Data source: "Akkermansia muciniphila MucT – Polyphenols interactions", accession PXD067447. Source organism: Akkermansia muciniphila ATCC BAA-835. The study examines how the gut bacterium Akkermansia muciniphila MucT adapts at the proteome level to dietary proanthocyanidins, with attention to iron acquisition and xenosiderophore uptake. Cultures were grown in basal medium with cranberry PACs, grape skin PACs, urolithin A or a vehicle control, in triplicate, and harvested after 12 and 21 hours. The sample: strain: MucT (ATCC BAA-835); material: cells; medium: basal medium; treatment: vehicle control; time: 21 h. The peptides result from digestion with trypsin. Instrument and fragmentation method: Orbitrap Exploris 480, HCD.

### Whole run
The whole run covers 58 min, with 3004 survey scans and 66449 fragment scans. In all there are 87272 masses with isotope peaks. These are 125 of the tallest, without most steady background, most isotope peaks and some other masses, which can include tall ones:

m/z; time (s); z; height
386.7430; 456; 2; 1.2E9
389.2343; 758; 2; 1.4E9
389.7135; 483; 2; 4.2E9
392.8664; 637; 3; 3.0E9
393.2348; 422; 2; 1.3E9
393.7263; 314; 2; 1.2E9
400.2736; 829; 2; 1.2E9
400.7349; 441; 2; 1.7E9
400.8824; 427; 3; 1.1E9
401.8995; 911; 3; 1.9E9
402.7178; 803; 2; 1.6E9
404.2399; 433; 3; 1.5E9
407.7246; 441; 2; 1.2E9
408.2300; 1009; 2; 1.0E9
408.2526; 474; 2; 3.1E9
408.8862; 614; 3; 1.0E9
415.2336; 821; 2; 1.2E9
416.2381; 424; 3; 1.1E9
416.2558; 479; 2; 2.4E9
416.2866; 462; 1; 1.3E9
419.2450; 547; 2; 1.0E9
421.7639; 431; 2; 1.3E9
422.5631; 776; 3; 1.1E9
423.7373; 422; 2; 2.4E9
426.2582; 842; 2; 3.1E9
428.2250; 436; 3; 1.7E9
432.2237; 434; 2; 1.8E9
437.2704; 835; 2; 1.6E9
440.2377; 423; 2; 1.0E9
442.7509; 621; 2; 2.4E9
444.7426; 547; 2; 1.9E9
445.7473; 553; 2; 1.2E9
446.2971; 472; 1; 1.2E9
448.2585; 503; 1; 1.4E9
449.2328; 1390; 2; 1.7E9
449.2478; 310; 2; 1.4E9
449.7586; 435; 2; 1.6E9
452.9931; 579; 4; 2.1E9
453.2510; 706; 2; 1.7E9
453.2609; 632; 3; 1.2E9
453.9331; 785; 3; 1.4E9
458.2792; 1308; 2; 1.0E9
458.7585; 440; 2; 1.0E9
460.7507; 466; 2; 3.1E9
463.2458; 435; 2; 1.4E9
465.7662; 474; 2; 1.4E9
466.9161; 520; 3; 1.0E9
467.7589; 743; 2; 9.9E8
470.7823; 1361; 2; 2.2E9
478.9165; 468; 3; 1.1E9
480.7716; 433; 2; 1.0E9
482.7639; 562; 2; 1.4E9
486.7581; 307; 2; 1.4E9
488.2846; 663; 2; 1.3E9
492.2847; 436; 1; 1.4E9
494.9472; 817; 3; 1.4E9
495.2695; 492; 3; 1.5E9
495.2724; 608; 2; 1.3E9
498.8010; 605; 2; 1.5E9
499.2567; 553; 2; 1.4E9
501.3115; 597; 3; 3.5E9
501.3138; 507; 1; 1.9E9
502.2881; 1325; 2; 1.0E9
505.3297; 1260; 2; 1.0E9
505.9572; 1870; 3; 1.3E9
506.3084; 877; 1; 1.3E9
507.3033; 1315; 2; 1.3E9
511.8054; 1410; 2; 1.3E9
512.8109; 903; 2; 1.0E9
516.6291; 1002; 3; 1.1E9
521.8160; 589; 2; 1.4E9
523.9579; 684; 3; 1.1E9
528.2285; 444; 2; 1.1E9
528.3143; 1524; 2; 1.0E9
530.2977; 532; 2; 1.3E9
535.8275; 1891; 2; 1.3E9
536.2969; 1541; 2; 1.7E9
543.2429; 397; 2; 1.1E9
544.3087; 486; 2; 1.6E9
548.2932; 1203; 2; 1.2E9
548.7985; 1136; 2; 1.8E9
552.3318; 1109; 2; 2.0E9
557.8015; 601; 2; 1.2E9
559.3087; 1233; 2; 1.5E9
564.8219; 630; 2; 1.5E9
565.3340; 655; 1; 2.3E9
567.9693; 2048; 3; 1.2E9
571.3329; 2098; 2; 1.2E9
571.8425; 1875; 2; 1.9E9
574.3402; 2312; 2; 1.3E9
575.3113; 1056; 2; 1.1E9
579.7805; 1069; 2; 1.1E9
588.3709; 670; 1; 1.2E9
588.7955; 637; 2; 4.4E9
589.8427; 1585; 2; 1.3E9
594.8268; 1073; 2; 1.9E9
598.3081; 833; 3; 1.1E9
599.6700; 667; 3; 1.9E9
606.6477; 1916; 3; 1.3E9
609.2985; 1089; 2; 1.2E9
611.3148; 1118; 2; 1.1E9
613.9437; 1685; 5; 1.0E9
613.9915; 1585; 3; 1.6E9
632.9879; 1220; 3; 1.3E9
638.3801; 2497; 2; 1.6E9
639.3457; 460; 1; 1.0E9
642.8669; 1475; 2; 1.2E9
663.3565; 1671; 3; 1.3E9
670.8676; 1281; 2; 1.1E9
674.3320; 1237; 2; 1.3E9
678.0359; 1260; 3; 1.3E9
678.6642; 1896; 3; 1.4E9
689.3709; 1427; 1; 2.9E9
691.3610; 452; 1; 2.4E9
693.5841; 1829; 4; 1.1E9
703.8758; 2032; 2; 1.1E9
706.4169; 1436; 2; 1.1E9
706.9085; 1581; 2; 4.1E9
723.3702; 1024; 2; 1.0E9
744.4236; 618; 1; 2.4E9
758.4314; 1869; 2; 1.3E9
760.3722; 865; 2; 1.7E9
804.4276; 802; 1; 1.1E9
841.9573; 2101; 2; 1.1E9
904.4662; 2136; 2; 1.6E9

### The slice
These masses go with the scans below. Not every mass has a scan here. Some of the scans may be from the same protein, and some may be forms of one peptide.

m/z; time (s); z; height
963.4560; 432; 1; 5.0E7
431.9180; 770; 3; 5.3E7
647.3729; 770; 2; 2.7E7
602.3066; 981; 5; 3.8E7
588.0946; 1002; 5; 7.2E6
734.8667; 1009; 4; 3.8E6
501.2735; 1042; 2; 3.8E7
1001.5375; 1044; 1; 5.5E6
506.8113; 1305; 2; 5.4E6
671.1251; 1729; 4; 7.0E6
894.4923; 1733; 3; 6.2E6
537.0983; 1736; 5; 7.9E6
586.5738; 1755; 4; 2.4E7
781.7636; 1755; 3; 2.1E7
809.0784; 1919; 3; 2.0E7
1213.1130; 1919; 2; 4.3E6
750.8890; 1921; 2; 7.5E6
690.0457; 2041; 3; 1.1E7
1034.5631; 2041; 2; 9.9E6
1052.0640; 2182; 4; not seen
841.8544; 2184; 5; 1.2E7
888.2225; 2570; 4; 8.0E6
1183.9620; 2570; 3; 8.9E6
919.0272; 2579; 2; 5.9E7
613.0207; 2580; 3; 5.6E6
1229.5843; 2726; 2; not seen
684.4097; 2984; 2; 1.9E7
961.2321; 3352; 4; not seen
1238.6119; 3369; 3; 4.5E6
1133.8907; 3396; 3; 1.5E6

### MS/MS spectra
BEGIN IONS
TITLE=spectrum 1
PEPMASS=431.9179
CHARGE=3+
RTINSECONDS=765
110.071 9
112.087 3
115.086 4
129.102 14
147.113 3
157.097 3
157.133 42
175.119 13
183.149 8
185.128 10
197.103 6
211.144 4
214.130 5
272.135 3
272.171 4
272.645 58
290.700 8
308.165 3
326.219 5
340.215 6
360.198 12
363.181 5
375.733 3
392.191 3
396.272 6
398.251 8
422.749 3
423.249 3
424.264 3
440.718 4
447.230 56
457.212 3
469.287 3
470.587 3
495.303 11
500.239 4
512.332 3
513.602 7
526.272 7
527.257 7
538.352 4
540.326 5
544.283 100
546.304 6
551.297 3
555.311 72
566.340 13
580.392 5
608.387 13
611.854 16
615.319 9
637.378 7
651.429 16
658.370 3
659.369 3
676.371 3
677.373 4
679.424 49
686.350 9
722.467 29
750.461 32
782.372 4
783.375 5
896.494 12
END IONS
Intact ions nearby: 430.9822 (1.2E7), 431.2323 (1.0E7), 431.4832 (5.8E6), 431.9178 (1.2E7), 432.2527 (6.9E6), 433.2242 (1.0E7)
Best match: ALGRPIAAPSANR
Estimated confidence: 99%
Protein: Threonylcarbamoyl-AMP synthase (Amuc_0269, B2UMG3)
Peak assignments:
immonium R-NH3: 112.09
a2: 157.13
y1: 175.12
int. PI-CO: 183.15
b2: 185.13
int. PI: 211.14
int. GR: 214.13
y2-NH3: 272.14
y5++: 272.65
y6++: 308.17
b7++: 340.22
y3: 360.20
b8++: 375.73
b4: 398.25
b9++: 424.26
y4: 447.23
b5: 495.30
y5-H2O: 526.27
y5-NH3: 527.26
y5: 544.28
y11-H2O++: 546.30
y11++: 555.31
a6: 580.39
b6: 608.39
y12++: 611.85
y6: 615.32
a7: 651.43
b7: 679.42
y7: 686.35
a8: 722.47
b8: 750.46
y9: 896.49

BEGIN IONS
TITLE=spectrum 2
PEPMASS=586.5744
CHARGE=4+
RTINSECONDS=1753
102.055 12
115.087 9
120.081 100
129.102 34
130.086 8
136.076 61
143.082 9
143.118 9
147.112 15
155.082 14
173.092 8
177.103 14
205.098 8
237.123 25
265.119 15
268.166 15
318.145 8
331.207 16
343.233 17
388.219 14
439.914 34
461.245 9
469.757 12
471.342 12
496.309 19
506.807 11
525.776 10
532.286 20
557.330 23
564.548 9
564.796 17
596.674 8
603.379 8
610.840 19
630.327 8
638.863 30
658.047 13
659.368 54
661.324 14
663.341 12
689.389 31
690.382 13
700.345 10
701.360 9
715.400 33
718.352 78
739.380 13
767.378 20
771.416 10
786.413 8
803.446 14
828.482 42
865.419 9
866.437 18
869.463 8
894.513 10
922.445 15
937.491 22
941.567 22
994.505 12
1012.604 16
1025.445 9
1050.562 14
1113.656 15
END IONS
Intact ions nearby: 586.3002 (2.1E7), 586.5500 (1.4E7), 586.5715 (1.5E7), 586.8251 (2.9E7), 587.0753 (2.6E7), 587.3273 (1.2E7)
Best match: KKLDGFNYTYTALLEDKPVK
Estimated confidence: 90%
Protein: DEAD/DEAH box helicase domain protein (Amuc_2025, B2UP64)
Peak assignments:
immonium E: 102.06
immonium F: 120.08
b2++: 129.10
y1-NH3: 130.09
immonium Y: 136.08
y1: 147.11
int. TA-H2O: 155.08
int. TA: 173.09
int. GF-CO: 177.10
int. GF: 205.10
int. YT-CO: 237.12
int. YT: 265.12
y3: 343.23
y9++: 506.81
y10++: 557.33
y11++: 638.86
b6: 689.39
y6: 715.40
b7-NH3: 786.41
b7: 803.45
y7: 828.48
y8: 941.57
y9: 1012.60
y10: 1113.66
Another precursor seems to contribute: RVFEEGFGCPGLIAVHQNPSGK [z=4] - y4 388.22, b4 532.29, b6 718.35, y7 767.38, b7 865.42, b8 922.45, y9 937.49, b9 1025.45

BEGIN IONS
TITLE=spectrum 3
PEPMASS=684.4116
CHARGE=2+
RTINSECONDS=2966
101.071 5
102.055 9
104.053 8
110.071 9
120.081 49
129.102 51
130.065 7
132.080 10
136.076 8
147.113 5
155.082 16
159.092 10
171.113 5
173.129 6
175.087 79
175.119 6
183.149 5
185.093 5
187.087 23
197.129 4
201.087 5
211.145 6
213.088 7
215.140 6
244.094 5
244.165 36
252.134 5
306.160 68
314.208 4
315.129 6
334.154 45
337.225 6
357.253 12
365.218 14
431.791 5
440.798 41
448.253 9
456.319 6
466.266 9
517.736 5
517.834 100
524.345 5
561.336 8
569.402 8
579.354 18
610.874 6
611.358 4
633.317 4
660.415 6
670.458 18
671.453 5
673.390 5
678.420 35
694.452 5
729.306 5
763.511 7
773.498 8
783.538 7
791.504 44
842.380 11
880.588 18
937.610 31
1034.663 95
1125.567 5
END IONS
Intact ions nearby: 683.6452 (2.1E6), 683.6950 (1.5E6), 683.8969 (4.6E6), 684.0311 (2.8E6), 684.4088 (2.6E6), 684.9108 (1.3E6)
Best match: FWPGPLTLVLPK
Estimated confidence: 99%
Protein: Threonylcarbamoyl-AMP synthase (Amuc_0269, B2UMG3)
Peak assignments:
immonium F: 120.08
y1-H2O: 129.10
y1: 147.11
int. PG: 155.08
immonium W: 159.09
int. PL-CO: 183.15
int. LT-H2O: 197.13
int. PL: 211.15
int. LT: 215.14
y2: 244.17
int. PGP: 252.13
a2: 306.16
int. TLV: 314.21
b2: 334.15
y3: 357.25
int. PGPL: 365.22
y8-H2O++: 431.79
y8++: 440.80
y4: 456.32
int. PGPLT: 466.27
y10++: 517.83
int. PLTLV: 524.35
y5: 569.40
int. PGPLTL: 579.35
y11++: 610.87
y6: 670.46
y7: 783.54
y8: 880.59
y9: 937.61
y10: 1034.66

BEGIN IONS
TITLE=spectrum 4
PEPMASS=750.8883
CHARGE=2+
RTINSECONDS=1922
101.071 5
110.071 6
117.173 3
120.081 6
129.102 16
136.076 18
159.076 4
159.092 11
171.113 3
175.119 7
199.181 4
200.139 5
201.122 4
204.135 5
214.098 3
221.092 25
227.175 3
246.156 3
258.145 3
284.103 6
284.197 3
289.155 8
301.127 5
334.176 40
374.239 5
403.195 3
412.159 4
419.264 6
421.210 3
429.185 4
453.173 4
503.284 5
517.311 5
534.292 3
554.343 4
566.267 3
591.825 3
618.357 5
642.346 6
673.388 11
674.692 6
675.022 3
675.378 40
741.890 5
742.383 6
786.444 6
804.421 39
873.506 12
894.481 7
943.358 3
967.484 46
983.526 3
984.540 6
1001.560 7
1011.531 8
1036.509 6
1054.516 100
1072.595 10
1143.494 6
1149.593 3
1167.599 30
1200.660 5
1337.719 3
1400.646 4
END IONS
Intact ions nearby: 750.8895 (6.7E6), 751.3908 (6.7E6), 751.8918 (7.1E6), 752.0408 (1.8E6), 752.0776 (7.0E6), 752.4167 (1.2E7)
Best match: YGLLSYEGTSALAR
Estimated confidence: 99%
Protein: Threonylcarbamoyl-AMP synthase (Amuc_0269, B2UMG3)
Peak assignments:
immonium Y: 136.08
int. GT: 159.08
int. GL: 171.11
y1: 175.12
int. LL-CO: 199.18
int. LS: 201.12
b2: 221.09
int. LL: 227.18
y2: 246.16
int. GLL: 284.20
b3: 334.18
y5: 517.31
b5: 534.29
y6: 618.36
y7: 675.38
parent-H2O++: 741.89
y8: 804.42
y9: 967.48
y10-H2O: 1036.51
y10: 1054.52
y11-H2O: 1149.59
y11: 1167.60

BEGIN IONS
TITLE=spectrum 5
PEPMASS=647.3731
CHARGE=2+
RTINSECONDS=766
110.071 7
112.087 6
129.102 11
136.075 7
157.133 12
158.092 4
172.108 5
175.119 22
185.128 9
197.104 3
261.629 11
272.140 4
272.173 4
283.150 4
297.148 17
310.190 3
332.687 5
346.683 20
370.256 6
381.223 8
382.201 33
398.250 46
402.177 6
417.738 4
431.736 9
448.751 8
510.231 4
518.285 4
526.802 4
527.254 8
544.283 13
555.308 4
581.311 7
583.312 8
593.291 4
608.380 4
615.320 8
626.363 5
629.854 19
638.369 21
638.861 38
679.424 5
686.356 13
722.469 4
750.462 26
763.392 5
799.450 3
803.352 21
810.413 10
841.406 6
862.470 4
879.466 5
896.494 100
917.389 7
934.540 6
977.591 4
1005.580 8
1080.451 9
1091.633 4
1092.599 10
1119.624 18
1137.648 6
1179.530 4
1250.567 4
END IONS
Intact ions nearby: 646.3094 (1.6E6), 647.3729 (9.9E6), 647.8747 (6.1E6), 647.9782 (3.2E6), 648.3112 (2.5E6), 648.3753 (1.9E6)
Same neutral mass as scan 1, in a different charge state and at about the same time. Shared peaks include that scan's b7, b8, y1, y5, y6, y7, y9 and y11++.
Best match: ALGRPIAAPSANR
Estimated confidence: 99%
Protein: Threonylcarbamoyl-AMP synthase (Amuc_0269, B2UMG3)
Peak assignments:
immonium R-NH3: 112.09
a2: 157.13
y1-NH3: 158.09
y1: 175.12
b2: 185.13
a4: 370.26
b4-NH3: 381.22
b4: 398.25
y9++: 448.75
y10-NH3++: 518.29
y10++: 526.80
y5-NH3: 527.25
y5: 544.28
y11++: 555.31
y6: 615.32
parent-H2O++: 638.37
parent-NH3++: 638.86
b7: 679.42
y7: 686.36
a8: 722.47
b8: 750.46
y9-NH3: 879.47
y9: 896.49
b10: 934.54
a11: 977.59
b11: 1005.58
a12: 1091.63
b12: 1119.62

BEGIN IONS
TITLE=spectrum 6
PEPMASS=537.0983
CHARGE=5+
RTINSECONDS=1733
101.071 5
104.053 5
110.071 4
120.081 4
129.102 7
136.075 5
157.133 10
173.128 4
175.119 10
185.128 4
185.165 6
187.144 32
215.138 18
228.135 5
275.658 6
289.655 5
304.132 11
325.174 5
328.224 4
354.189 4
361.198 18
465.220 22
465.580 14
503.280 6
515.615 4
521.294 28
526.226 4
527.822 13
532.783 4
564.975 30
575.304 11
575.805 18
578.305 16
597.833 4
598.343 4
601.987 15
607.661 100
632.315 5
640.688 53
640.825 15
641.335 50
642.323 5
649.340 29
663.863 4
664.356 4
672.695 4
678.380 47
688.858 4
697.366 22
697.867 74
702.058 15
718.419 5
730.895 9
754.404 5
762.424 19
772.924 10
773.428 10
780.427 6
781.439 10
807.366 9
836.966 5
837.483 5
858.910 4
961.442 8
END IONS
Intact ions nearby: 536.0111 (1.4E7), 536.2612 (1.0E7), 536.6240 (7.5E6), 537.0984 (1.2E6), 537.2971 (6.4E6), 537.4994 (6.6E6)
Best match: AHQQLALVQMPQGRPVRIPAEWR
Estimated confidence: 85%
Runners-up: something else 15%
Protein: Thioesterase superfamily protein (Amuc_0568, B2UPC8)
Peak assignments:
immonium Q: 101.07
immonium M: 104.05
immonium H: 110.07
int. LA-CO: 157.13
y1: 175.12
int. LA: 185.13
int. VQ: 228.14
b5++: 289.66
b6++: 325.17
y2: 361.20
b4: 465.22
y13+++: 521.29
y14+++: 564.98
b5: 578.31
y15+++: 607.66
b6-NH3: 632.32
y16+++: 640.69
b6: 649.34
b12-H2O++: 664.36
y17+++: 678.38
y18+++: 702.06
b7: 762.42
y13-NH3++: 772.92
y13-NH3++ 13C: 773.43
y13++: 781.44

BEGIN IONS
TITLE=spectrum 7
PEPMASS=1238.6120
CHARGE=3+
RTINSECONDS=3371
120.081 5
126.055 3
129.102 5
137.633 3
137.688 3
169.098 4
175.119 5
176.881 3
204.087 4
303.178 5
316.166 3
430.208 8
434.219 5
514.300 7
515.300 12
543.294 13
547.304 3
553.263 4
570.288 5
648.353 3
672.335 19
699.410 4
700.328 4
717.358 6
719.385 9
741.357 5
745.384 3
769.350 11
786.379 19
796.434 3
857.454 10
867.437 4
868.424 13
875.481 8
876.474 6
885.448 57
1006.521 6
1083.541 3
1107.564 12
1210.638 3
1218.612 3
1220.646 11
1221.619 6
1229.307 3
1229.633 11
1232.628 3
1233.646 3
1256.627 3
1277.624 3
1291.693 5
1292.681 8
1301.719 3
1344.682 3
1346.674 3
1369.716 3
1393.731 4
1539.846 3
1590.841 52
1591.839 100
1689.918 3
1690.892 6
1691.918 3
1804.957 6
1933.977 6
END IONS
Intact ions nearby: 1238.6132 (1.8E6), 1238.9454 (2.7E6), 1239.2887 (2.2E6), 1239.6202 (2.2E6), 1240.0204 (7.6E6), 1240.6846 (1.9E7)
Best match: TGRAEASGDAFTIMTADELDFAAAVENFIGKPIER
Estimated confidence: 60%
Runners-up: something else 40%
Protein: DEAD/DEAH box helicase domain protein (Amuc_2025, B2UP64), if the peptide is right
Peak assignments:
immonium F: 120.08
y1: 175.12
y4: 514.30
y6: 699.41
b13: 1277.62
y11: 1301.72

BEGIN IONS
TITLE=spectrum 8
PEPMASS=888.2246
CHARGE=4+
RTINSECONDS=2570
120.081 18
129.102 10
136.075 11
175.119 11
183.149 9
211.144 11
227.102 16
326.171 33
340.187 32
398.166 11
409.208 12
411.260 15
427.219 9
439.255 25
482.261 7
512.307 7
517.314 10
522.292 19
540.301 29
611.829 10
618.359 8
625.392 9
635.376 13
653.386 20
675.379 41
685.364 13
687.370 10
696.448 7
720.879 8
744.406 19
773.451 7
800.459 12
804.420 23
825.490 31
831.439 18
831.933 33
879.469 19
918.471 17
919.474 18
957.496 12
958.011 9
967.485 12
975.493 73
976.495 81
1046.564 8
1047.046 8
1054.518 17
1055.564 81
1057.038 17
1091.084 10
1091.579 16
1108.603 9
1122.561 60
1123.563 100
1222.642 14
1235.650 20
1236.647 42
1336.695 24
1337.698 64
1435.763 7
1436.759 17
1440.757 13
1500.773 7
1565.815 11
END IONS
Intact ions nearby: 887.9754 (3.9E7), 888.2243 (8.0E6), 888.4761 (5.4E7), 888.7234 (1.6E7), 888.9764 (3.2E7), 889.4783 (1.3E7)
Compared with scan 4, this peptide measures about 2049.11 Da heavier. The peaks in common include that scan's y1, y5, y6, y7, y8, y9 and y10.
Best match: KPMLLLEPGENFAPVEGVKYGLLSYEGTSALAR
Estimated confidence: 99%
Protein: Threonylcarbamoyl-AMP synthase (Amuc_0269, B2UMG3)
Peak assignments:
immonium F: 120.08
immonium Y: 136.08
y1: 175.12
int. PVE: 326.17
int. PGEN: 398.17
int. PVEGV: 482.26
y5: 517.31
b11++: 611.83
y6: 618.36
y7: 675.38
b12++: 685.36
b6: 696.45
b13++: 720.88
y8: 804.42
b7: 825.49
y31++++: 831.93
y18++: 957.50
y9: 967.49
y20-H2O++: 1046.56
y20-NH3++: 1047.05
y10: 1054.52
y20++: 1055.56
y21++: 1091.08
b10-NH3: 1091.58
b10: 1108.60
b11: 1222.64
y13: 1337.70
b13: 1440.76
y14: 1500.77
Another precursor seems to contribute: LPEVTLFGSSPELMVR [z=2] - b2 211.14, b3 340.19, b4 439.26, b5 540.30, b6 653.39, y6 744.41, b7 800.46, y7 831.44, y8 918.47, y9 975.49, y10 1122.56, y11 1235.65, y12 1336.70, y13 1435.76

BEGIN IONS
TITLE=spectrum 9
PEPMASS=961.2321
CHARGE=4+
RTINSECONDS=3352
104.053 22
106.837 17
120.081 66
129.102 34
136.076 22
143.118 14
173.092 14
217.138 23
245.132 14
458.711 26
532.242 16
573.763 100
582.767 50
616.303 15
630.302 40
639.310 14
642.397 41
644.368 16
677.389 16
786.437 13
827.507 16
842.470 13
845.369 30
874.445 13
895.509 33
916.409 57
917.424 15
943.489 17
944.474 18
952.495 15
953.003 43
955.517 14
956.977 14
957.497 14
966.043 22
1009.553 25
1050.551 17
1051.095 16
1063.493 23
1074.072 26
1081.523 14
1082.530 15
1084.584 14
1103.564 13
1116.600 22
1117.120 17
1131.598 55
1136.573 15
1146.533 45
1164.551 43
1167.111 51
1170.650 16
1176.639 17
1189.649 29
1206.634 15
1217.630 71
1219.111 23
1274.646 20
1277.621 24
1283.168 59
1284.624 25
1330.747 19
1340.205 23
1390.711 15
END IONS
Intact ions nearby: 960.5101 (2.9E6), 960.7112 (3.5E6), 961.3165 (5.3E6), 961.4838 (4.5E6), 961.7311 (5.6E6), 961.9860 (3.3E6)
Best match: TGRAEASGDAFTIMTADELDFAAAVENFIGKPIERK
Estimated confidence: 90%
Protein: DEAD/DEAH box helicase domain protein (Amuc_2025, B2UP64)
Peak assignments:
immonium M: 104.05
immonium F: 120.08
y1-H2O: 129.10
int. TA: 173.09
int. IM-CO: 217.14
int. IM: 245.13
b10++: 458.71
b11++: 532.24
b12-H2O++: 573.76
b12++: 582.77
b13-H2O++: 630.30
b13++: 639.31
y5: 642.40
y14++: 786.44
y7: 827.51
b9: 845.37
y16++: 895.51
b10: 916.41
y17++: 953.00
parent-NH3++++: 956.98
y18++: 1009.55
b11: 1063.49
y19++: 1074.07
y20++: 1131.60
b12-H2O: 1146.53
y21++: 1167.11
y22++: 1217.63
y23-NH3++: 1274.65
b13: 1277.62
y23++: 1283.17
y11: 1330.75

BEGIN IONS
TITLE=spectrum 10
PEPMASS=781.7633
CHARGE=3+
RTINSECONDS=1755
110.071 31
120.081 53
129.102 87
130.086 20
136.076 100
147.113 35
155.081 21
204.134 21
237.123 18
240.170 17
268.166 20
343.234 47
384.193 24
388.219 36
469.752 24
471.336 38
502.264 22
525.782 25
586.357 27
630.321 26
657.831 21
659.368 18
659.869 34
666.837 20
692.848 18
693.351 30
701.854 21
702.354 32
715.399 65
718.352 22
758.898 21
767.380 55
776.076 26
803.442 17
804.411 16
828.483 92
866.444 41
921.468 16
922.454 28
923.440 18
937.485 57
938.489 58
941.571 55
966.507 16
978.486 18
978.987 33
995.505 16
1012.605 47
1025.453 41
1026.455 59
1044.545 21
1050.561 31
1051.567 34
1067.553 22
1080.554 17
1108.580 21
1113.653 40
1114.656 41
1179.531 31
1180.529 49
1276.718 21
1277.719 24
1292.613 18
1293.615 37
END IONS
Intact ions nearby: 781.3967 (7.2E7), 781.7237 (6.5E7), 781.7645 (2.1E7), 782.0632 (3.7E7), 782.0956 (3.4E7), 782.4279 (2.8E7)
Same neutral mass as scan 2, in a different charge state and at about the same time. Recurring here: that scan's b7, y1, y3, y6, y7, y8, y9 and y10.
Best match: KKLDGFNYTYTALLEDKPVK
Estimated confidence: 90%
Protein: DEAD/DEAH box helicase domain protein (Amuc_2025, B2UP64)
Peak assignments:
immonium F: 120.08
b2++: 129.10
y1-NH3: 130.09
immonium Y: 136.08
y1: 147.11
b2-NH3: 240.17
y3: 343.23
y5: 586.36
b12-H2O++: 692.85
b12++: 701.85
b12++ 13C: 702.35
y6: 715.40
b7: 803.44
y7: 828.48
y16-NH3++: 921.47
y8: 941.57
b8: 966.51
y17-H2O++: 978.49
y17-NH3++: 978.99
y9: 1012.61
b9: 1067.55
y10: 1113.65
y10 13C: 1114.66
y11: 1276.72
y11 13C: 1277.72
Another precursor seems to contribute: RVFEEGFGCPGLIAVHQNPSGK [z=3] - y2 204.13, y4 388.22, y5 502.26, y6 630.32, b6 718.35, y7 767.38, y8 866.44, y9 937.49, b9 1025.45, b11 1179.53, b12 1292.61

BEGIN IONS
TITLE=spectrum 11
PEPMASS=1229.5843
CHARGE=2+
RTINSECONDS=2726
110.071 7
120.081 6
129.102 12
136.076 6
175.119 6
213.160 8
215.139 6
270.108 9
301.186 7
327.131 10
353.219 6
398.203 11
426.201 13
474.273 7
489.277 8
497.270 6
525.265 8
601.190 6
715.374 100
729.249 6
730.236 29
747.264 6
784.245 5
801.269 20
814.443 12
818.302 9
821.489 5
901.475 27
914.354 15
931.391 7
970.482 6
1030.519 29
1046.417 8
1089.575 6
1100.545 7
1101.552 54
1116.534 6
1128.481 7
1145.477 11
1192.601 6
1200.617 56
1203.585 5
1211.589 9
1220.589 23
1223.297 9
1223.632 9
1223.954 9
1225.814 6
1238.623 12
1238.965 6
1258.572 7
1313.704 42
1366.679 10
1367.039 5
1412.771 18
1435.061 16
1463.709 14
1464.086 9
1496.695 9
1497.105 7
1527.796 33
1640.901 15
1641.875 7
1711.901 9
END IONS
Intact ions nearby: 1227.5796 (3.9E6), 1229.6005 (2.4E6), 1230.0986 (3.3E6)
Best match: QMDENEAIDVIVAESVPESGLGR
Estimated confidence: 90%
Protein: Threonylcarbamoyl-AMP synthase (Amuc_0269, B2UMG3)
Peak assignments:
y1: 175.12
int. VI: 213.16
y5: 489.28
b5-NH3: 601.19
y7: 715.37
b6-H2O: 729.25
b6-NH3: 730.24
b6: 747.26
b7-NH3: 801.27
y8: 814.44
b7: 818.30
y9: 901.48
b8-NH3: 914.35
b8: 931.39
y10: 1030.52
b9: 1046.42
y11: 1101.55
b10: 1145.48
y12: 1200.62
parent-H2O++: 1220.59
b11: 1258.57
y13: 1313.70
y14: 1412.77
y15: 1527.80
y16: 1640.90
y17: 1711.90

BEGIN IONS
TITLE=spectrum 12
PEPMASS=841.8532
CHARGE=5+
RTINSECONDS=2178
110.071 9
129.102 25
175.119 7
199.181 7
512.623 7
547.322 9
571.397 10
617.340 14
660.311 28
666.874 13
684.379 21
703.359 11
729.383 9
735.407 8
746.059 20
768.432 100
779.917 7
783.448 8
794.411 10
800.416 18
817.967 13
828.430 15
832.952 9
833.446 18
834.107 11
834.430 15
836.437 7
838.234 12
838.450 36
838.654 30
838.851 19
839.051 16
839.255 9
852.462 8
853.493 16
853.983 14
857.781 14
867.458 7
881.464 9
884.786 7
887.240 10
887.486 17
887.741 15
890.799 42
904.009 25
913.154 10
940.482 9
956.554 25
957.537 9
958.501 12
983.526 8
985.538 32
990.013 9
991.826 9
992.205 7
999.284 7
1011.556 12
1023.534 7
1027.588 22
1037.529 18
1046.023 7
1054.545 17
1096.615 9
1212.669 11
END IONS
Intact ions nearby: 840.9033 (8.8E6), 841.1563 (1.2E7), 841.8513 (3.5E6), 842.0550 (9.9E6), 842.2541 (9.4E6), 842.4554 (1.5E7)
Best match: GRPSFDPLIIHVHHGSEVEKYTAVPEGLKDLVHTLASR
Estimated confidence: 99%
Protein: Threonylcarbamoyl-AMP synthase (Amuc_0269, B2UMG3)
Peak assignments:
immonium H: 110.07
y1: 175.12
y14+++: 512.62
y5: 547.32
b11++: 617.34
b6: 660.31
b12++: 666.87
y6: 684.38
b19+++: 703.36
b13++: 735.41
b20+++: 746.06
y14++: 768.43
y7: 783.45
b21+++: 800.42
y15++: 817.97
b22+++: 834.11
parent-NH3^5: 838.45
parent-NH3^5 13C: 838.65
parent-NH3^5 13C2: 838.85
parent-NH3^5 13C3: 839.05
y16++: 853.49
b23+++: 857.78
b16-NH3++: 867.46
b24+++: 890.80
y17++: 904.01
b17++: 940.48
y26+++: 958.50
b9: 983.53
y18++: 985.54
b18++: 990.01
y9: 1011.56
b19-NH3++: 1046.02
b19++: 1054.55
b10: 1096.62
Another precursor seems to contribute: LLDEGQAGDNVGLLLR [z=2] - y5 571.40, y9 956.55, y10 1027.59, y12 1212.67

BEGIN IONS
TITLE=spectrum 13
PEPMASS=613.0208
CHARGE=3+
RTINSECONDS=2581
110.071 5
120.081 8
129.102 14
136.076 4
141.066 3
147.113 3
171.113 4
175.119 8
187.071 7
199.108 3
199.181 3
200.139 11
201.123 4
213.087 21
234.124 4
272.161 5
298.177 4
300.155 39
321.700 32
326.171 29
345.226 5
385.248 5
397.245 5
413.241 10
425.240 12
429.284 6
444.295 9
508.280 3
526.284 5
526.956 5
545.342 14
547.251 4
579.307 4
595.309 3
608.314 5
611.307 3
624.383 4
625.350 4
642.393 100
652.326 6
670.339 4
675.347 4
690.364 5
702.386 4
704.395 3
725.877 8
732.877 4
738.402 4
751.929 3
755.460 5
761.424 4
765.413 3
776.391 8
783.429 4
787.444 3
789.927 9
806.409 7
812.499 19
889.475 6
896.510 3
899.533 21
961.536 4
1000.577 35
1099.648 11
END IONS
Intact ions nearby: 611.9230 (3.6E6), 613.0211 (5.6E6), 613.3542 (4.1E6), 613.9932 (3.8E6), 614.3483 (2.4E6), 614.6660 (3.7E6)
Best match: ADIIPDIVTSGLPTVAVR
Estimated confidence: 99%
Protein: Threonylcarbamoyl-AMP synthase (Amuc_0269, B2UMG3)
Peak assignments:
int. GL: 171.11
y1: 175.12
b2: 187.07
int. PT: 199.11
int. VT: 201.12
int. PD: 213.09
a3: 272.16
int. PTV: 298.18
b3: 300.16
y6++: 321.70
int. IPD: 326.17
y3: 345.23
b4: 413.24
int. PDIV: 425.24
y4: 444.30
int. PDIVT: 526.28
y5: 545.34
y6-H2O: 624.38
y6: 642.39
y14-NH3++: 704.40
b7: 738.40
y8: 812.50
y9: 899.53
y10: 1000.58
y11: 1099.65

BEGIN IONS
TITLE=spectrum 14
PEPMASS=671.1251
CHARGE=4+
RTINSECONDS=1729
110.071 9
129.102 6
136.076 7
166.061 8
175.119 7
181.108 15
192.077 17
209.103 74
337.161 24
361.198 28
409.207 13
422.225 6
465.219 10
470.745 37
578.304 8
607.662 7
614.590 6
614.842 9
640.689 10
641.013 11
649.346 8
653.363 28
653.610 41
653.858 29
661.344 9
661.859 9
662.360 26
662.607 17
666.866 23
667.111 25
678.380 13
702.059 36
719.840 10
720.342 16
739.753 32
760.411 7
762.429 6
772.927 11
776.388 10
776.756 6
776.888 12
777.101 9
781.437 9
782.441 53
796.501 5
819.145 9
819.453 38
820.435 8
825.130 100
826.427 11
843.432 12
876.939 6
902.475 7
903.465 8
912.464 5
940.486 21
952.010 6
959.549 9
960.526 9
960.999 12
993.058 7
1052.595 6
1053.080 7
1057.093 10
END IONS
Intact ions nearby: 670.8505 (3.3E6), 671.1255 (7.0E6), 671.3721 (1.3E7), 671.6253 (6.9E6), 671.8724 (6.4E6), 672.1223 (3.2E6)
Best match: AHQQLALVRMPQGRPARIPAEWR
Estimated confidence: 80%
Runners-up: AHQQLALVQMPQGRPVRIPAEWR 10%
Peak assignments (top candidate):
immonium H: 110.07
y1: 175.12
a2: 181.11
b2: 209.10
b3: 337.16
y2: 361.20
b4: 465.22
b5: 578.30
y15+++: 607.66
b11-NH3++: 614.84
y16+++: 640.69
b6: 649.35
y22++++: 653.36
y22++++ 13C: 653.61
y22++++ 13C2: 653.86
parent-NH3++++: 666.87
parent-NH3++++ 13C: 667.11
y17+++: 678.38
y18+++: 702.06
y19+++: 739.75
b7: 762.43
y20+++: 782.44
y21+++: 825.13
y15-NH3++: 902.48
y16-NH3++: 952.01
y16++: 960.53
y18++: 1052.60

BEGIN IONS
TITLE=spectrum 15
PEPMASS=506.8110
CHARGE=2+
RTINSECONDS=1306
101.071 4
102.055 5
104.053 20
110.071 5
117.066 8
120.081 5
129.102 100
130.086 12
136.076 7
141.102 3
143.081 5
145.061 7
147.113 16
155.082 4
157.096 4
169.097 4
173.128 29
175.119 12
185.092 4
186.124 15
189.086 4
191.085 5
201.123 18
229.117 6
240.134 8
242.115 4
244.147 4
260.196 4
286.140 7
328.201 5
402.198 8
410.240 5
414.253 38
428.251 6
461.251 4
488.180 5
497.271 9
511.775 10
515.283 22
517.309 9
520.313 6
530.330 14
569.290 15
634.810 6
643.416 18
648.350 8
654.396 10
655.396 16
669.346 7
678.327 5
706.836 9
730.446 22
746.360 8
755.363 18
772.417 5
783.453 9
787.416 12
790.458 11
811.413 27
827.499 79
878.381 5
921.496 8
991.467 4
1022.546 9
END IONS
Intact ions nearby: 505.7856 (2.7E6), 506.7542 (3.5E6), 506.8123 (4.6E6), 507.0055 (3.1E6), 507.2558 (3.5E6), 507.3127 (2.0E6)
Best match: GKPSLELLR
Estimated confidence: 99%
Protein: Threonylcarbamoyl-AMP synthase (Amuc_0269, B2UMG3)
Peak assignments:
immonium E: 102.06
b2-NH3: 169.10
y1: 175.12
b2: 186.12
y7++: 414.25
y4: 530.33
y5: 643.42
y6: 730.45
y7: 827.50
Another precursor seems to contribute: SGEKLPGSMDTMNRPYLK [z=4] - b2 145.06, y1 147.11, y2 260.20, b4 402.20, b5 515.28, y4 520.31, y6 790.46, y7 921.50, y8 1022.55

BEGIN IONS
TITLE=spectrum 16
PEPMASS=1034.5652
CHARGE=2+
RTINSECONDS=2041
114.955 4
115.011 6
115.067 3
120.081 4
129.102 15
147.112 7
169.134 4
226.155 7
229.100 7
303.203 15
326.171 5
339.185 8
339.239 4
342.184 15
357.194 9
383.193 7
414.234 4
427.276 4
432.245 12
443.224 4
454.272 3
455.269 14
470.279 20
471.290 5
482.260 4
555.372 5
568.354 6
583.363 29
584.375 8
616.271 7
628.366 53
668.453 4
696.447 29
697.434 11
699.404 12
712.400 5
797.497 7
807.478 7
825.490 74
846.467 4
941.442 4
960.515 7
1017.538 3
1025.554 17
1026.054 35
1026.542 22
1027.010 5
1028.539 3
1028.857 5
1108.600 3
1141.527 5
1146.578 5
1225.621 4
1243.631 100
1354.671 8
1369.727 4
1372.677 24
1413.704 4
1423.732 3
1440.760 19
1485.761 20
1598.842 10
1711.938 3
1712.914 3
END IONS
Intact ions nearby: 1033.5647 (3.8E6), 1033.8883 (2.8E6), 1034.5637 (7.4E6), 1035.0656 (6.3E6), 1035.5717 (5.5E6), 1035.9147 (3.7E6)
Against scan 8, this peptide measures about 1481.75 Da lighter. The peaks in common include that scan's b6, b7, b10 and b13.
Best match: KPMLLLEPGENFAPVEGVK
Estimated confidence: 99%
Protein: Threonylcarbamoyl-AMP synthase (Amuc_0269, B2UMG3)
Peak assignments:
immonium F: 120.08
y1-H2O: 129.10
y1: 147.11
b2: 226.16
int. PM: 229.10
y3: 303.20
int. PVE: 326.17
b3-H2O: 339.19
int. PML: 342.18
b3: 357.19
int. PVEG: 383.19
y4-H2O: 414.23
y4: 432.25
int. PMLL: 455.27
b4: 470.28
int. PVEGV: 482.26
a5: 555.37
int. PMLLL: 568.35
b5: 583.36
int. PGENFA: 616.27
y6: 628.37
a6: 668.45
b6: 696.45
y7: 699.40
a7: 797.50
b7-H2O: 807.48
b7: 825.49
y8: 846.47
y9: 960.52
parent-H2O++: 1025.55
parent-NH3++: 1026.05
b10: 1108.60
y11: 1146.58
y12-H2O: 1225.62
y12: 1243.63
y13-H2O: 1354.67
b12: 1369.73
y13: 1372.68
b13-NH3: 1423.73
b13: 1440.76
y14: 1485.76
y15: 1598.84
y16: 1711.94

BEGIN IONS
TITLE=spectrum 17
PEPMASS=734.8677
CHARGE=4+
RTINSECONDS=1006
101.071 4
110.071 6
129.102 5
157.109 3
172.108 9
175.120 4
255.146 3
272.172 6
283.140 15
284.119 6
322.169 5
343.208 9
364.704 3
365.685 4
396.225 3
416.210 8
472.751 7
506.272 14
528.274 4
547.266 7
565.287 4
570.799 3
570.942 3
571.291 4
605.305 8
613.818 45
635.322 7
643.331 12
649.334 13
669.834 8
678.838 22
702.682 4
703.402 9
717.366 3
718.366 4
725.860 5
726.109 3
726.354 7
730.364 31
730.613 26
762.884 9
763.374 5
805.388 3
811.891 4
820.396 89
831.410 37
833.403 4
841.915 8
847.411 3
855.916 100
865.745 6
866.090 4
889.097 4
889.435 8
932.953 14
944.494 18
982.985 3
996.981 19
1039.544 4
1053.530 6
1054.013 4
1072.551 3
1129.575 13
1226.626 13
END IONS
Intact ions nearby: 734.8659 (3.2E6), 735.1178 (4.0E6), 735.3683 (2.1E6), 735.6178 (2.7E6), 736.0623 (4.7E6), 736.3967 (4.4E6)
Best match: RKPSCRPVSEESPADAPGQLTSHYAPR
Estimated confidence: 99%
Protein: Threonylcarbamoyl-AMP synthase (Amuc_0269, B2UMG3)
Peak assignments:
immonium Q: 101.07
immonium H: 110.07
y1-H2O: 157.11
y3++: 172.11
y1: 175.12
y2-NH3: 255.15
y2: 272.17
int. PGQ: 283.14
y5++: 322.17
y3: 343.21
b6++: 364.70
y6++: 365.69
int. PGQL: 396.23
y7++: 416.21
y8++: 472.75
y4: 506.27
b15+++: 547.27
y10++: 565.29
b10++: 570.80
b16+++: 570.94
y11-NH3++: 605.31
y11++: 613.82
b11++: 635.32
y5: 643.33
y12++: 649.33
b12-H2O++: 669.83
b12++: 678.84
b20+++: 702.68
b13-H2O++: 718.37
y6: 730.36
parent-NH3++++: 730.61
b14++: 762.88
b15-NH3++: 811.89
b15++: 820.40
y7: 831.41
b16++: 855.92
b25+++: 889.10
b25+++ 13C: 889.44
b18++: 932.95
y8: 944.49
b19++: 996.98
b20++: 1053.53
y9: 1072.55
y10: 1129.58
y11: 1226.63

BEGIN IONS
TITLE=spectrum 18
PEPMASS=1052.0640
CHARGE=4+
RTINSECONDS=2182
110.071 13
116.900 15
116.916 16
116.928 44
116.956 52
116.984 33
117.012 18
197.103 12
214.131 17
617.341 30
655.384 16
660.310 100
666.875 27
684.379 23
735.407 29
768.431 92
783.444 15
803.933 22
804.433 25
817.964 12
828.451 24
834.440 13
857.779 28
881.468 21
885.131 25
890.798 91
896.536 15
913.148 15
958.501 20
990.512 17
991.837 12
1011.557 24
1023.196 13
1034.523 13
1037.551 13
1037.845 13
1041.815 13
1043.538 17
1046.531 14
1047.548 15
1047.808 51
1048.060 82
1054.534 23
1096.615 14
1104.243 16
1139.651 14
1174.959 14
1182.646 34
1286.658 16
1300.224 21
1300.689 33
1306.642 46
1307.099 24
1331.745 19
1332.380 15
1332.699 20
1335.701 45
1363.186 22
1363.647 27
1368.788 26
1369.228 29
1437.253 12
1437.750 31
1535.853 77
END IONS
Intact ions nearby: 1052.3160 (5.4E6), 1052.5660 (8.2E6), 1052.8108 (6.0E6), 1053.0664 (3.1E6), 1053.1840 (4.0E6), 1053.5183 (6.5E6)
The same neutral mass as scan 12, in a different charge state and at about the same time. The peaks in common include that scan's b23+++, b24+++, y6, y7, y9, y14++, y15++ and y26+++.
Best match: GRPSFDPLIIHVHHGSEVEKYTAVPEGLKDLVHTLASR
Estimated confidence: 90%
Protein: Threonylcarbamoyl-AMP synthase (Amuc_0269, B2UMG3)
Peak assignments:
immonium H: 110.07
b2-NH3: 197.10
b2: 214.13
b11++: 617.34
y12++: 655.38
b6: 660.31
b12++: 666.88
y6: 684.38
b13++: 735.41
y14++: 768.43
y7: 783.44
b14++: 803.93
b14++ 13C: 804.43
y15++: 817.96
b23+++: 857.78
b24+++: 890.80
y8: 896.54
y26+++: 958.50
y9: 1011.56
parent-NH3++++: 1047.81
parent-NH3++++ 13C: 1048.06
b19++: 1054.53
b10: 1096.62
y10: 1139.65
y32+++: 1182.65
b24++: 1335.70
y26++: 1437.25
y26++ 13C: 1437.75
y14: 1535.85

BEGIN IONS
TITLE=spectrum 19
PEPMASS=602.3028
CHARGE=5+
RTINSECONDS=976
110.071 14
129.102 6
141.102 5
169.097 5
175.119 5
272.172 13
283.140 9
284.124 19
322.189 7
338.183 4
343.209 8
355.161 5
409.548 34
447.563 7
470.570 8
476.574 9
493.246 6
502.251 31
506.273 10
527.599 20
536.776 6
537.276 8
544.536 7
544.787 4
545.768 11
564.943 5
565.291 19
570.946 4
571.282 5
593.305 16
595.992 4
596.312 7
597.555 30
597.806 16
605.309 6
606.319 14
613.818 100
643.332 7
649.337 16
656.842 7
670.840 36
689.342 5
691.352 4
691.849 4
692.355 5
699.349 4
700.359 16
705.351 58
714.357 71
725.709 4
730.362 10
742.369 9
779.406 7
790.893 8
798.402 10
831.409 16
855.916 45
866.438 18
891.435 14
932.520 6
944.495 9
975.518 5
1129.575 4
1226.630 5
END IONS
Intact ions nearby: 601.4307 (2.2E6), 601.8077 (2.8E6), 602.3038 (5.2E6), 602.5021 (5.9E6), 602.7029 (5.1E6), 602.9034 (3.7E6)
Against scan 17, the neutral mass is about 71.04 Da heavier. Recurring here: that scan's y6, y7, y8, y10, y10++, y11, y11++ and y12++. Shifted by that mass, divided by the ion's charge: that scan's b10++ to 606.32, b11++ to 670.84, b12++ to 714.36, b14++ to 798.40, b15++ to 855.92.
Best match: RKPSC[Propionamide]RPVSEESPADAPGQLTSHYAPR
Estimated confidence: 65%
Runners-up: something else 35%
Protein: Threonylcarbamoyl-AMP synthase (Amuc_0269, B2UMG3), if the peptide is right
Peak assignments:
immonium H: 110.07
int. PA-CO: 141.10
int. PA: 169.10
y1: 175.12
y2: 272.17
int. PGQ: 283.14
int. PAD: 284.12
y3: 343.21
int. PADA: 355.16
y11+++: 409.55
b11+++: 447.56
b12+++: 476.57
y4: 506.27
y15+++: 527.60
y9++: 536.78
y10++: 565.29
b15+++: 570.95
b15+++ 13C: 571.28
b10-NH3++: 597.81
y11-NH3++: 605.31
b10++: 606.32
y11++: 613.82
b5: 643.33
y12++: 649.34
b11++: 670.84
b12-H2O++: 705.35
b12++: 714.36
y6: 730.36
y14++: 742.37
y15++: 790.89
b14++: 798.40
y7: 831.41
b15++: 855.92
b16++: 891.44
y8: 944.50
y10: 1129.58
y11: 1226.63

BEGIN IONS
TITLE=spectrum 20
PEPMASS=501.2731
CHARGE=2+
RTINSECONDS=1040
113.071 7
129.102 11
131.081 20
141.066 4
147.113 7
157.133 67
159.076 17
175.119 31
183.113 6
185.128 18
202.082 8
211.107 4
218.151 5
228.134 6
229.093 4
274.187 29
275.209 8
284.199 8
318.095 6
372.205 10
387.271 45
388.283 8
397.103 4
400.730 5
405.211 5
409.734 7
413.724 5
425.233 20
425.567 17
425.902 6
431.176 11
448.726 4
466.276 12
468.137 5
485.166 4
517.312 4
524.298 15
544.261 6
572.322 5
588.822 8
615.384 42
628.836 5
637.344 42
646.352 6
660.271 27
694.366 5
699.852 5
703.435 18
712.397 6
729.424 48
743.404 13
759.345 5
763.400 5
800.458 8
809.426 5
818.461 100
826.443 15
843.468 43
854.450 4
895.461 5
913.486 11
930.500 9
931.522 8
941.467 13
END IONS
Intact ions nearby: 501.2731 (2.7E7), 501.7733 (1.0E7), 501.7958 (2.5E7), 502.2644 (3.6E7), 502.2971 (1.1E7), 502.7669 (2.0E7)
Best match: ASNNDLLVR
Estimated confidence: 99%
Protein: Thioesterase superfamily protein (Amuc_0568, B2UPC8)
Peak assignments:
a2: 131.08
b2-H2O: 141.07
b2: 159.08
y1: 175.12
y2: 274.19
y3: 387.27
y7-NH3++: 413.72
b5-NH3: 485.17
y5: 615.38
y6-NH3: 712.40
y6: 729.42
y7-NH3: 826.44
y7: 843.47
y8: 930.50

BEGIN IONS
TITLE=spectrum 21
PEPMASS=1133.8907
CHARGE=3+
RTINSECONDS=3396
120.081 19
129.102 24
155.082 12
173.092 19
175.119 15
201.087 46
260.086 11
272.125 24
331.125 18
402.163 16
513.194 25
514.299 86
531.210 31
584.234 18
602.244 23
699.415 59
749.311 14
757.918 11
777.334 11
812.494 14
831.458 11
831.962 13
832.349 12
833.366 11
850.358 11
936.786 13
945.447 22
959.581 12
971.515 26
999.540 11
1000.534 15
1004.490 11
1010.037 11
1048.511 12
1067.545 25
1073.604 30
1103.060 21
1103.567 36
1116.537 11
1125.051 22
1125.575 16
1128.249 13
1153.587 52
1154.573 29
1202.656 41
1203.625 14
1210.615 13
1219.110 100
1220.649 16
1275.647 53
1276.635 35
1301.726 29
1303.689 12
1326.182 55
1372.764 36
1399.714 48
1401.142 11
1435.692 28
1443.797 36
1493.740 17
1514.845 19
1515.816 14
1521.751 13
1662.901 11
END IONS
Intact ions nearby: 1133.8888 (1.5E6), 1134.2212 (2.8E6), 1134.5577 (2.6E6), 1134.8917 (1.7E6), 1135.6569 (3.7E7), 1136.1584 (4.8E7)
Best match: AEASGDAFTIMTADELDFAAAVENFIGKPIER
Estimated confidence: 99%
Protein: DEAD/DEAH box helicase domain protein (Amuc_2025, B2UP64)
Peak assignments:
immonium F: 120.08
a2: 173.09
y1: 175.12
b2: 201.09
int. SGD: 260.09
b3: 272.13
int. ASGD: 331.13
b6-H2O: 513.19
y4: 514.30
b6: 531.21
b7-H2O: 584.23
b7: 602.24
y6: 699.42
b8: 749.31
y14++: 757.92
y7: 812.49
y15++: 831.46
y15++ 13C: 831.96
b9-H2O: 832.35
b9: 850.36
b10-H2O: 945.45
y8: 959.58
y18++: 1010.04
y19++: 1067.55
y9: 1073.60
y20++: 1103.06
y20++ 13C: 1103.57
y21++: 1153.59
y10: 1202.66
y22++: 1219.11
y23++: 1275.65
y11: 1301.73
y24++: 1326.18
y12: 1372.76
y25++: 1399.71
y13: 1443.80
y14: 1514.85

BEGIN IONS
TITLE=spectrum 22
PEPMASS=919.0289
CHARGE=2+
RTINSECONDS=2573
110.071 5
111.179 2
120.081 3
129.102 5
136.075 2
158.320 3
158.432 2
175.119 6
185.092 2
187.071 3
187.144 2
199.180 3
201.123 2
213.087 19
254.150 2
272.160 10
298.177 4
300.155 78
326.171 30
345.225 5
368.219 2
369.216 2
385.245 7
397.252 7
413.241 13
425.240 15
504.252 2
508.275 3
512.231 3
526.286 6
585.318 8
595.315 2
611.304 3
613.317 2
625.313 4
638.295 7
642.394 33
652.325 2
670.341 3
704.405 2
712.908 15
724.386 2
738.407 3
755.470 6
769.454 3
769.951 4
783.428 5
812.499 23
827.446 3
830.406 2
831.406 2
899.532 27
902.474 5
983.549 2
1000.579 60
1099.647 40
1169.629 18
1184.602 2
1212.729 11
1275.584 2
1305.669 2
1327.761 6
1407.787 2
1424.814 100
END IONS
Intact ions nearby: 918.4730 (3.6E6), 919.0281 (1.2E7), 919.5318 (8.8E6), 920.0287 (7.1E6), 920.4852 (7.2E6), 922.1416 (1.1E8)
The same neutral mass as scan 13, at another charge and at about the same time. Recurring here: that scan's b7, y1, y3, y6, y8, y9, y10 and y11.
Best match: ADIIPDIVTSGLPTVAVR
Estimated confidence: 99%
Protein: Threonylcarbamoyl-AMP synthase (Amuc_0269, B2UMG3)
Peak assignments:
y1: 175.12
int. PD-CO: 185.09
b2: 187.07
int. VT: 201.12
int. PD: 213.09
a3: 272.16
int. PTV: 298.18
b3: 300.16
int. IPD: 326.17
y3: 345.23
int. GLPT: 369.22
a4: 385.25
b4: 413.24
int. PDIV: 425.24
int. PDIVT: 526.29
int. PDIVTS: 613.32
b6: 625.31
y6: 642.39
y14++: 712.91
b7: 738.41
y7: 755.47
y15++: 769.45
y15++ 13C: 769.95
y8: 812.50
y9: 899.53
y10-NH3: 983.55
y10: 1000.58
y11: 1099.65
y12: 1212.73
y13: 1327.76
y14-NH3: 1407.79
y14: 1424.81

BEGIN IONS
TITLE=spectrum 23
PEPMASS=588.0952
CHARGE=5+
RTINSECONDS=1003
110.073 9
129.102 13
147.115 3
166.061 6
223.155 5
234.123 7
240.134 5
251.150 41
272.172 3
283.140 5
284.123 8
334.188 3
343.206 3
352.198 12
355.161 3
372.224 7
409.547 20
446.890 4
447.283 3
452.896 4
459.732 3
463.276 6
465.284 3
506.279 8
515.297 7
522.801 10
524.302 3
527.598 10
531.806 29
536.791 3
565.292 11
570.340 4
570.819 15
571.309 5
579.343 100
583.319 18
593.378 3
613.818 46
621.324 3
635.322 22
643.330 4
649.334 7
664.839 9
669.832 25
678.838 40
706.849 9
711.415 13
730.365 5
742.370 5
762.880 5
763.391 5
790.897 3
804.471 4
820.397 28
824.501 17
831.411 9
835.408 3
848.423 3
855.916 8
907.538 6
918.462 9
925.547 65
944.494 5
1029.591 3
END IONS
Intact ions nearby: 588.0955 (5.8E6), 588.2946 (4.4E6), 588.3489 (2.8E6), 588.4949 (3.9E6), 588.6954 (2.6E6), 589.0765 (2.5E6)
Same neutral mass as scan 17, in a different charge state and at about the same time. Recurring here: that scan's y3, y5, y6, y7, y8, y10++, y11++ and y12++.
Best match: RKPSCRPVSEESPADAPGQLTSHYAPR
Estimated confidence: 99%
Protein: Threonylcarbamoyl-AMP synthase (Amuc_0269, B2UMG3)
Peak assignments:
immonium H: 110.07
y2: 272.17
int. PGQ: 283.14
int. PAD: 284.12
y3: 343.21
int. PADA: 355.16
y11+++: 409.55
b12+++: 452.90
y15+++: 527.60
y10++: 565.29
y11++: 613.82
b11++: 635.32
y5: 643.33
y12++: 649.33
b12-H2O++: 669.83
b12++: 678.84
y13++: 706.85
y6: 730.37
y14++: 742.37
b14++: 762.88
y15++: 790.90
b15++: 820.40
y7: 831.41
b16++: 855.92
y8: 944.49

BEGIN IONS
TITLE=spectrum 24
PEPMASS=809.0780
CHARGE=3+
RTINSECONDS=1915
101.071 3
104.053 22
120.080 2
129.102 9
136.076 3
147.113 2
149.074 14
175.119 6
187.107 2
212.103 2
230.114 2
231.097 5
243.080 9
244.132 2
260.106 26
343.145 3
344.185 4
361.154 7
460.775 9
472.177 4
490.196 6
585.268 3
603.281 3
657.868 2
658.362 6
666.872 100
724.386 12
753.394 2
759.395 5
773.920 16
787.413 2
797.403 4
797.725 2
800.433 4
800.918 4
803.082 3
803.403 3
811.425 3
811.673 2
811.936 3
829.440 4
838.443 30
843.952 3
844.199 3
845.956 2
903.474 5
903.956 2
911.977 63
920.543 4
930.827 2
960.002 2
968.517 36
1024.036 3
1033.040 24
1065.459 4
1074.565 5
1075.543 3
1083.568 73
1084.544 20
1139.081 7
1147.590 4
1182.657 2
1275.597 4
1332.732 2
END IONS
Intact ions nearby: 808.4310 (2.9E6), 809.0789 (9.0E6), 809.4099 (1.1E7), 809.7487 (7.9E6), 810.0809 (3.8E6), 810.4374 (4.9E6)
Best match: MQTELFEVDPLSDNRKLYAR
Estimated confidence: 99%
Protein: Threonylcarbamoyl-AMP synthase (Amuc_0269, B2UMG3)
Peak assignments:
immonium Q: 101.07
immonium M: 104.05
immonium F: 120.08
immonium Y: 136.08
y1: 175.12
int. QT-H2O: 212.10
int. QT: 230.11
int. TE: 231.10
b2-NH3: 243.08
b2: 260.11
b3-H2O: 343.15
b3: 361.15
y7++: 460.78
b4: 490.20
b5-H2O: 585.27
b5: 603.28
y11-H2O++: 657.87
y11-NH3++: 658.36
y11++: 666.87
y12++: 724.39
y13++: 773.92
parent-H2O+++: 803.08
parent-NH3+++: 803.40
y14-H2O++: 829.44
y14++: 838.44
y15++: 911.98
y7: 920.54
y16-NH3++: 960.00
y16++: 968.52
y17-H2O++: 1024.04
y17++: 1033.04
y18-H2O++: 1074.57
y18++: 1083.57
y19-NH3++: 1139.08
y19++: 1147.59
y11: 1332.73

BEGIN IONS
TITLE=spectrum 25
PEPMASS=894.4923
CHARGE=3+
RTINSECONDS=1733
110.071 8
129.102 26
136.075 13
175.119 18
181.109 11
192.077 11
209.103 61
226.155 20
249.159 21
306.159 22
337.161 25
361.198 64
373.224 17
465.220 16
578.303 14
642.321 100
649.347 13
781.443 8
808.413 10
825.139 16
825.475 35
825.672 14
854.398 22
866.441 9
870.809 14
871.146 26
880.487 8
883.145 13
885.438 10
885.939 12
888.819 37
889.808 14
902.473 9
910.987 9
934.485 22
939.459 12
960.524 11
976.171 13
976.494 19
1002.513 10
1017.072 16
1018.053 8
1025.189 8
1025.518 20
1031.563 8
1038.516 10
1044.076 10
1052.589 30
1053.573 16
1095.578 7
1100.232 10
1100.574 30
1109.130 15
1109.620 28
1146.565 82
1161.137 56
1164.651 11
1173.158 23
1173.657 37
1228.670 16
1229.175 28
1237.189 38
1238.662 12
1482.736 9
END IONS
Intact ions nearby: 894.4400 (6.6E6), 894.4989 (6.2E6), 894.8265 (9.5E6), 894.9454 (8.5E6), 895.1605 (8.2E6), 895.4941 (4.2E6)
The same neutral mass as scan 6, in a different charge state and at about the same time. Shared peaks include scan 6's b4, b5, b6, y1, y2 and y13++.
Best match: AHQQLALVQMPQGRPVRIPAEWR
Estimated confidence: 85%
Runners-up: AHQQLALVRMPQGRPARIPAEWR 5%
Protein: Thioesterase superfamily protein (Amuc_0568, B2UPC8)
Peak assignments (top candidate):
immonium H: 110.07
y1: 175.12
a2: 181.11
b2: 209.10
b3: 337.16
y2: 361.20
b4: 465.22
b5: 578.30
b6: 649.35
y13++: 781.44
y22+++: 870.81
y22+++ 13C: 871.15
parent-NH3+++: 888.82
y15-NH3++: 902.47
y15++: 910.99
y16++: 960.52
y17++: 1017.07
y18-NH3++: 1044.08
y18++: 1052.59
y19++: 1109.13
b21++: 1161.14
y20-NH3++: 1164.65
y20++: 1173.16
y20++ 13C: 1173.66
y21-NH3++: 1228.67
y21-NH3++ 13C: 1229.18
y21++: 1237.19
Another precursor seems to contribute: GALREDPDVIMVGEMR [z=2] - y2 306.16, b6 642.32, b8 854.40, y8 934.49, y10 1146.57, b14 1482.74

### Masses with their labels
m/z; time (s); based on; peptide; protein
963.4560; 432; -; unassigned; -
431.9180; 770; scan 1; ALGRPIAAPSANR; Threonylcarbamoyl-AMP synthase (B2UMG3)
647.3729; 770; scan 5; ALGRPIAAPSANR; Threonylcarbamoyl-AMP synthase (B2UMG3)
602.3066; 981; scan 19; RKPSC[Propionamide]RPVSEESPADAPGQLTSHYAPR (uncertain); Threonylcarbamoyl-AMP synthase (B2UMG3), if the peptide is right
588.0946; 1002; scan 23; RKPSCRPVSEESPADAPGQLTSHYAPR; Threonylcarbamoyl-AMP synthase (B2UMG3)
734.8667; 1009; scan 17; RKPSCRPVSEESPADAPGQLTSHYAPR; Threonylcarbamoyl-AMP synthase (B2UMG3)
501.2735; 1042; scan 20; ASNNDLLVR; Thioesterase superfamily protein (B2UPC8)
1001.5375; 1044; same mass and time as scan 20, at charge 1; ASNNDLLVR; Thioesterase superfamily protein (B2UPC8)
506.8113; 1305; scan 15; GKPSLELLR; Threonylcarbamoyl-AMP synthase (B2UMG3)
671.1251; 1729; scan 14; AHQQLALVRMPQGRPARIPAEWR (uncertain); -
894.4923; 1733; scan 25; AHQQLALVQMPQGRPVRIPAEWR; Thioesterase superfamily protein (B2UPC8)
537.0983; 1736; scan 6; AHQQLALVQMPQGRPVRIPAEWR; Thioesterase superfamily protein (B2UPC8)
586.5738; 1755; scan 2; KKLDGFNYTYTALLEDKPVK; DEAD/DEAH box helicase domain protein (B2UP64)
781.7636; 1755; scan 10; KKLDGFNYTYTALLEDKPVK; DEAD/DEAH box helicase domain protein (B2UP64)
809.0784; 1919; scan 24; MQTELFEVDPLSDNRKLYAR; Threonylcarbamoyl-AMP synthase (B2UMG3)
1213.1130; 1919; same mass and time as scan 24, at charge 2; MQTELFEVDPLSDNRKLYAR; Threonylcarbamoyl-AMP synthase (B2UMG3)
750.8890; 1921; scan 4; YGLLSYEGTSALAR; Threonylcarbamoyl-AMP synthase (B2UMG3)
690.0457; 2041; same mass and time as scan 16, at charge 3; KPMLLLEPGENFAPVEGVK; Threonylcarbamoyl-AMP synthase (B2UMG3)
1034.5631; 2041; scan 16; KPMLLLEPGENFAPVEGVK; Threonylcarbamoyl-AMP synthase (B2UMG3)
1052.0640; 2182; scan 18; GRPSFDPLIIHVHHGSEVEKYTAVPEGLKDLVHTLASR; Threonylcarbamoyl-AMP synthase (B2UMG3)
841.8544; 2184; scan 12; GRPSFDPLIIHVHHGSEVEKYTAVPEGLKDLVHTLASR; Threonylcarbamoyl-AMP synthase (B2UMG3)
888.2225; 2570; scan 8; KPMLLLEPGENFAPVEGVKYGLLSYEGTSALAR; Threonylcarbamoyl-AMP synthase (B2UMG3)
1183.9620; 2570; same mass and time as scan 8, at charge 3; KPMLLLEPGENFAPVEGVKYGLLSYEGTSALAR; Threonylcarbamoyl-AMP synthase (B2UMG3)
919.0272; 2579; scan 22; ADIIPDIVTSGLPTVAVR; Threonylcarbamoyl-AMP synthase (B2UMG3)
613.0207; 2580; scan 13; ADIIPDIVTSGLPTVAVR; Threonylcarbamoyl-AMP synthase (B2UMG3)
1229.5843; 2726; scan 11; QMDENEAIDVIVAESVPESGLGR; Threonylcarbamoyl-AMP synthase (B2UMG3)
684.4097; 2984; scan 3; FWPGPLTLVLPK; Threonylcarbamoyl-AMP synthase (B2UMG3)
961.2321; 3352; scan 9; TGRAEASGDAFTIMTADELDFAAAVENFIGKPIERK; DEAD/DEAH box helicase domain protein (B2UP64)
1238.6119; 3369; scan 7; TGRAEASGDAFTIMTADELDFAAAVENFIGKPIER (uncertain); DEAD/DEAH box helicase domain protein (B2UP64), if the peptide is right
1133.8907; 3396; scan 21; AEASGDAFTIMTADELDFAAAVENFIGKPIER; DEAD/DEAH box helicase domain protein (B2UP64)

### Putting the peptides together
- Scans 1, 3, 4, 5, 8, 11, 12, 13, 15, 16, 17, 18, 22, 23 and 24: 11 peptides of Threonylcarbamoyl-AMP synthase (Amuc_0269, B2UMG3). These scans cover residues 1-20, 59-126, 139-151, 197-205, 223-282 and 312-334 of its 348 residues. Scan 19 may belong here too.
- Scans 2, 9, 10 and 21: 3 peptides of DEAD/DEAH box helicase domain protein (Amuc_2025, B2UP64). These scans cover residues 331-385 of its 400 residues. Scan 7 may belong here too.
- Scans 6, 20 and 25: 2 peptides of Thioesterase superfamily protein (Amuc_0568, B2UPC8). These scans cover residues 103-134 of its 143 residues.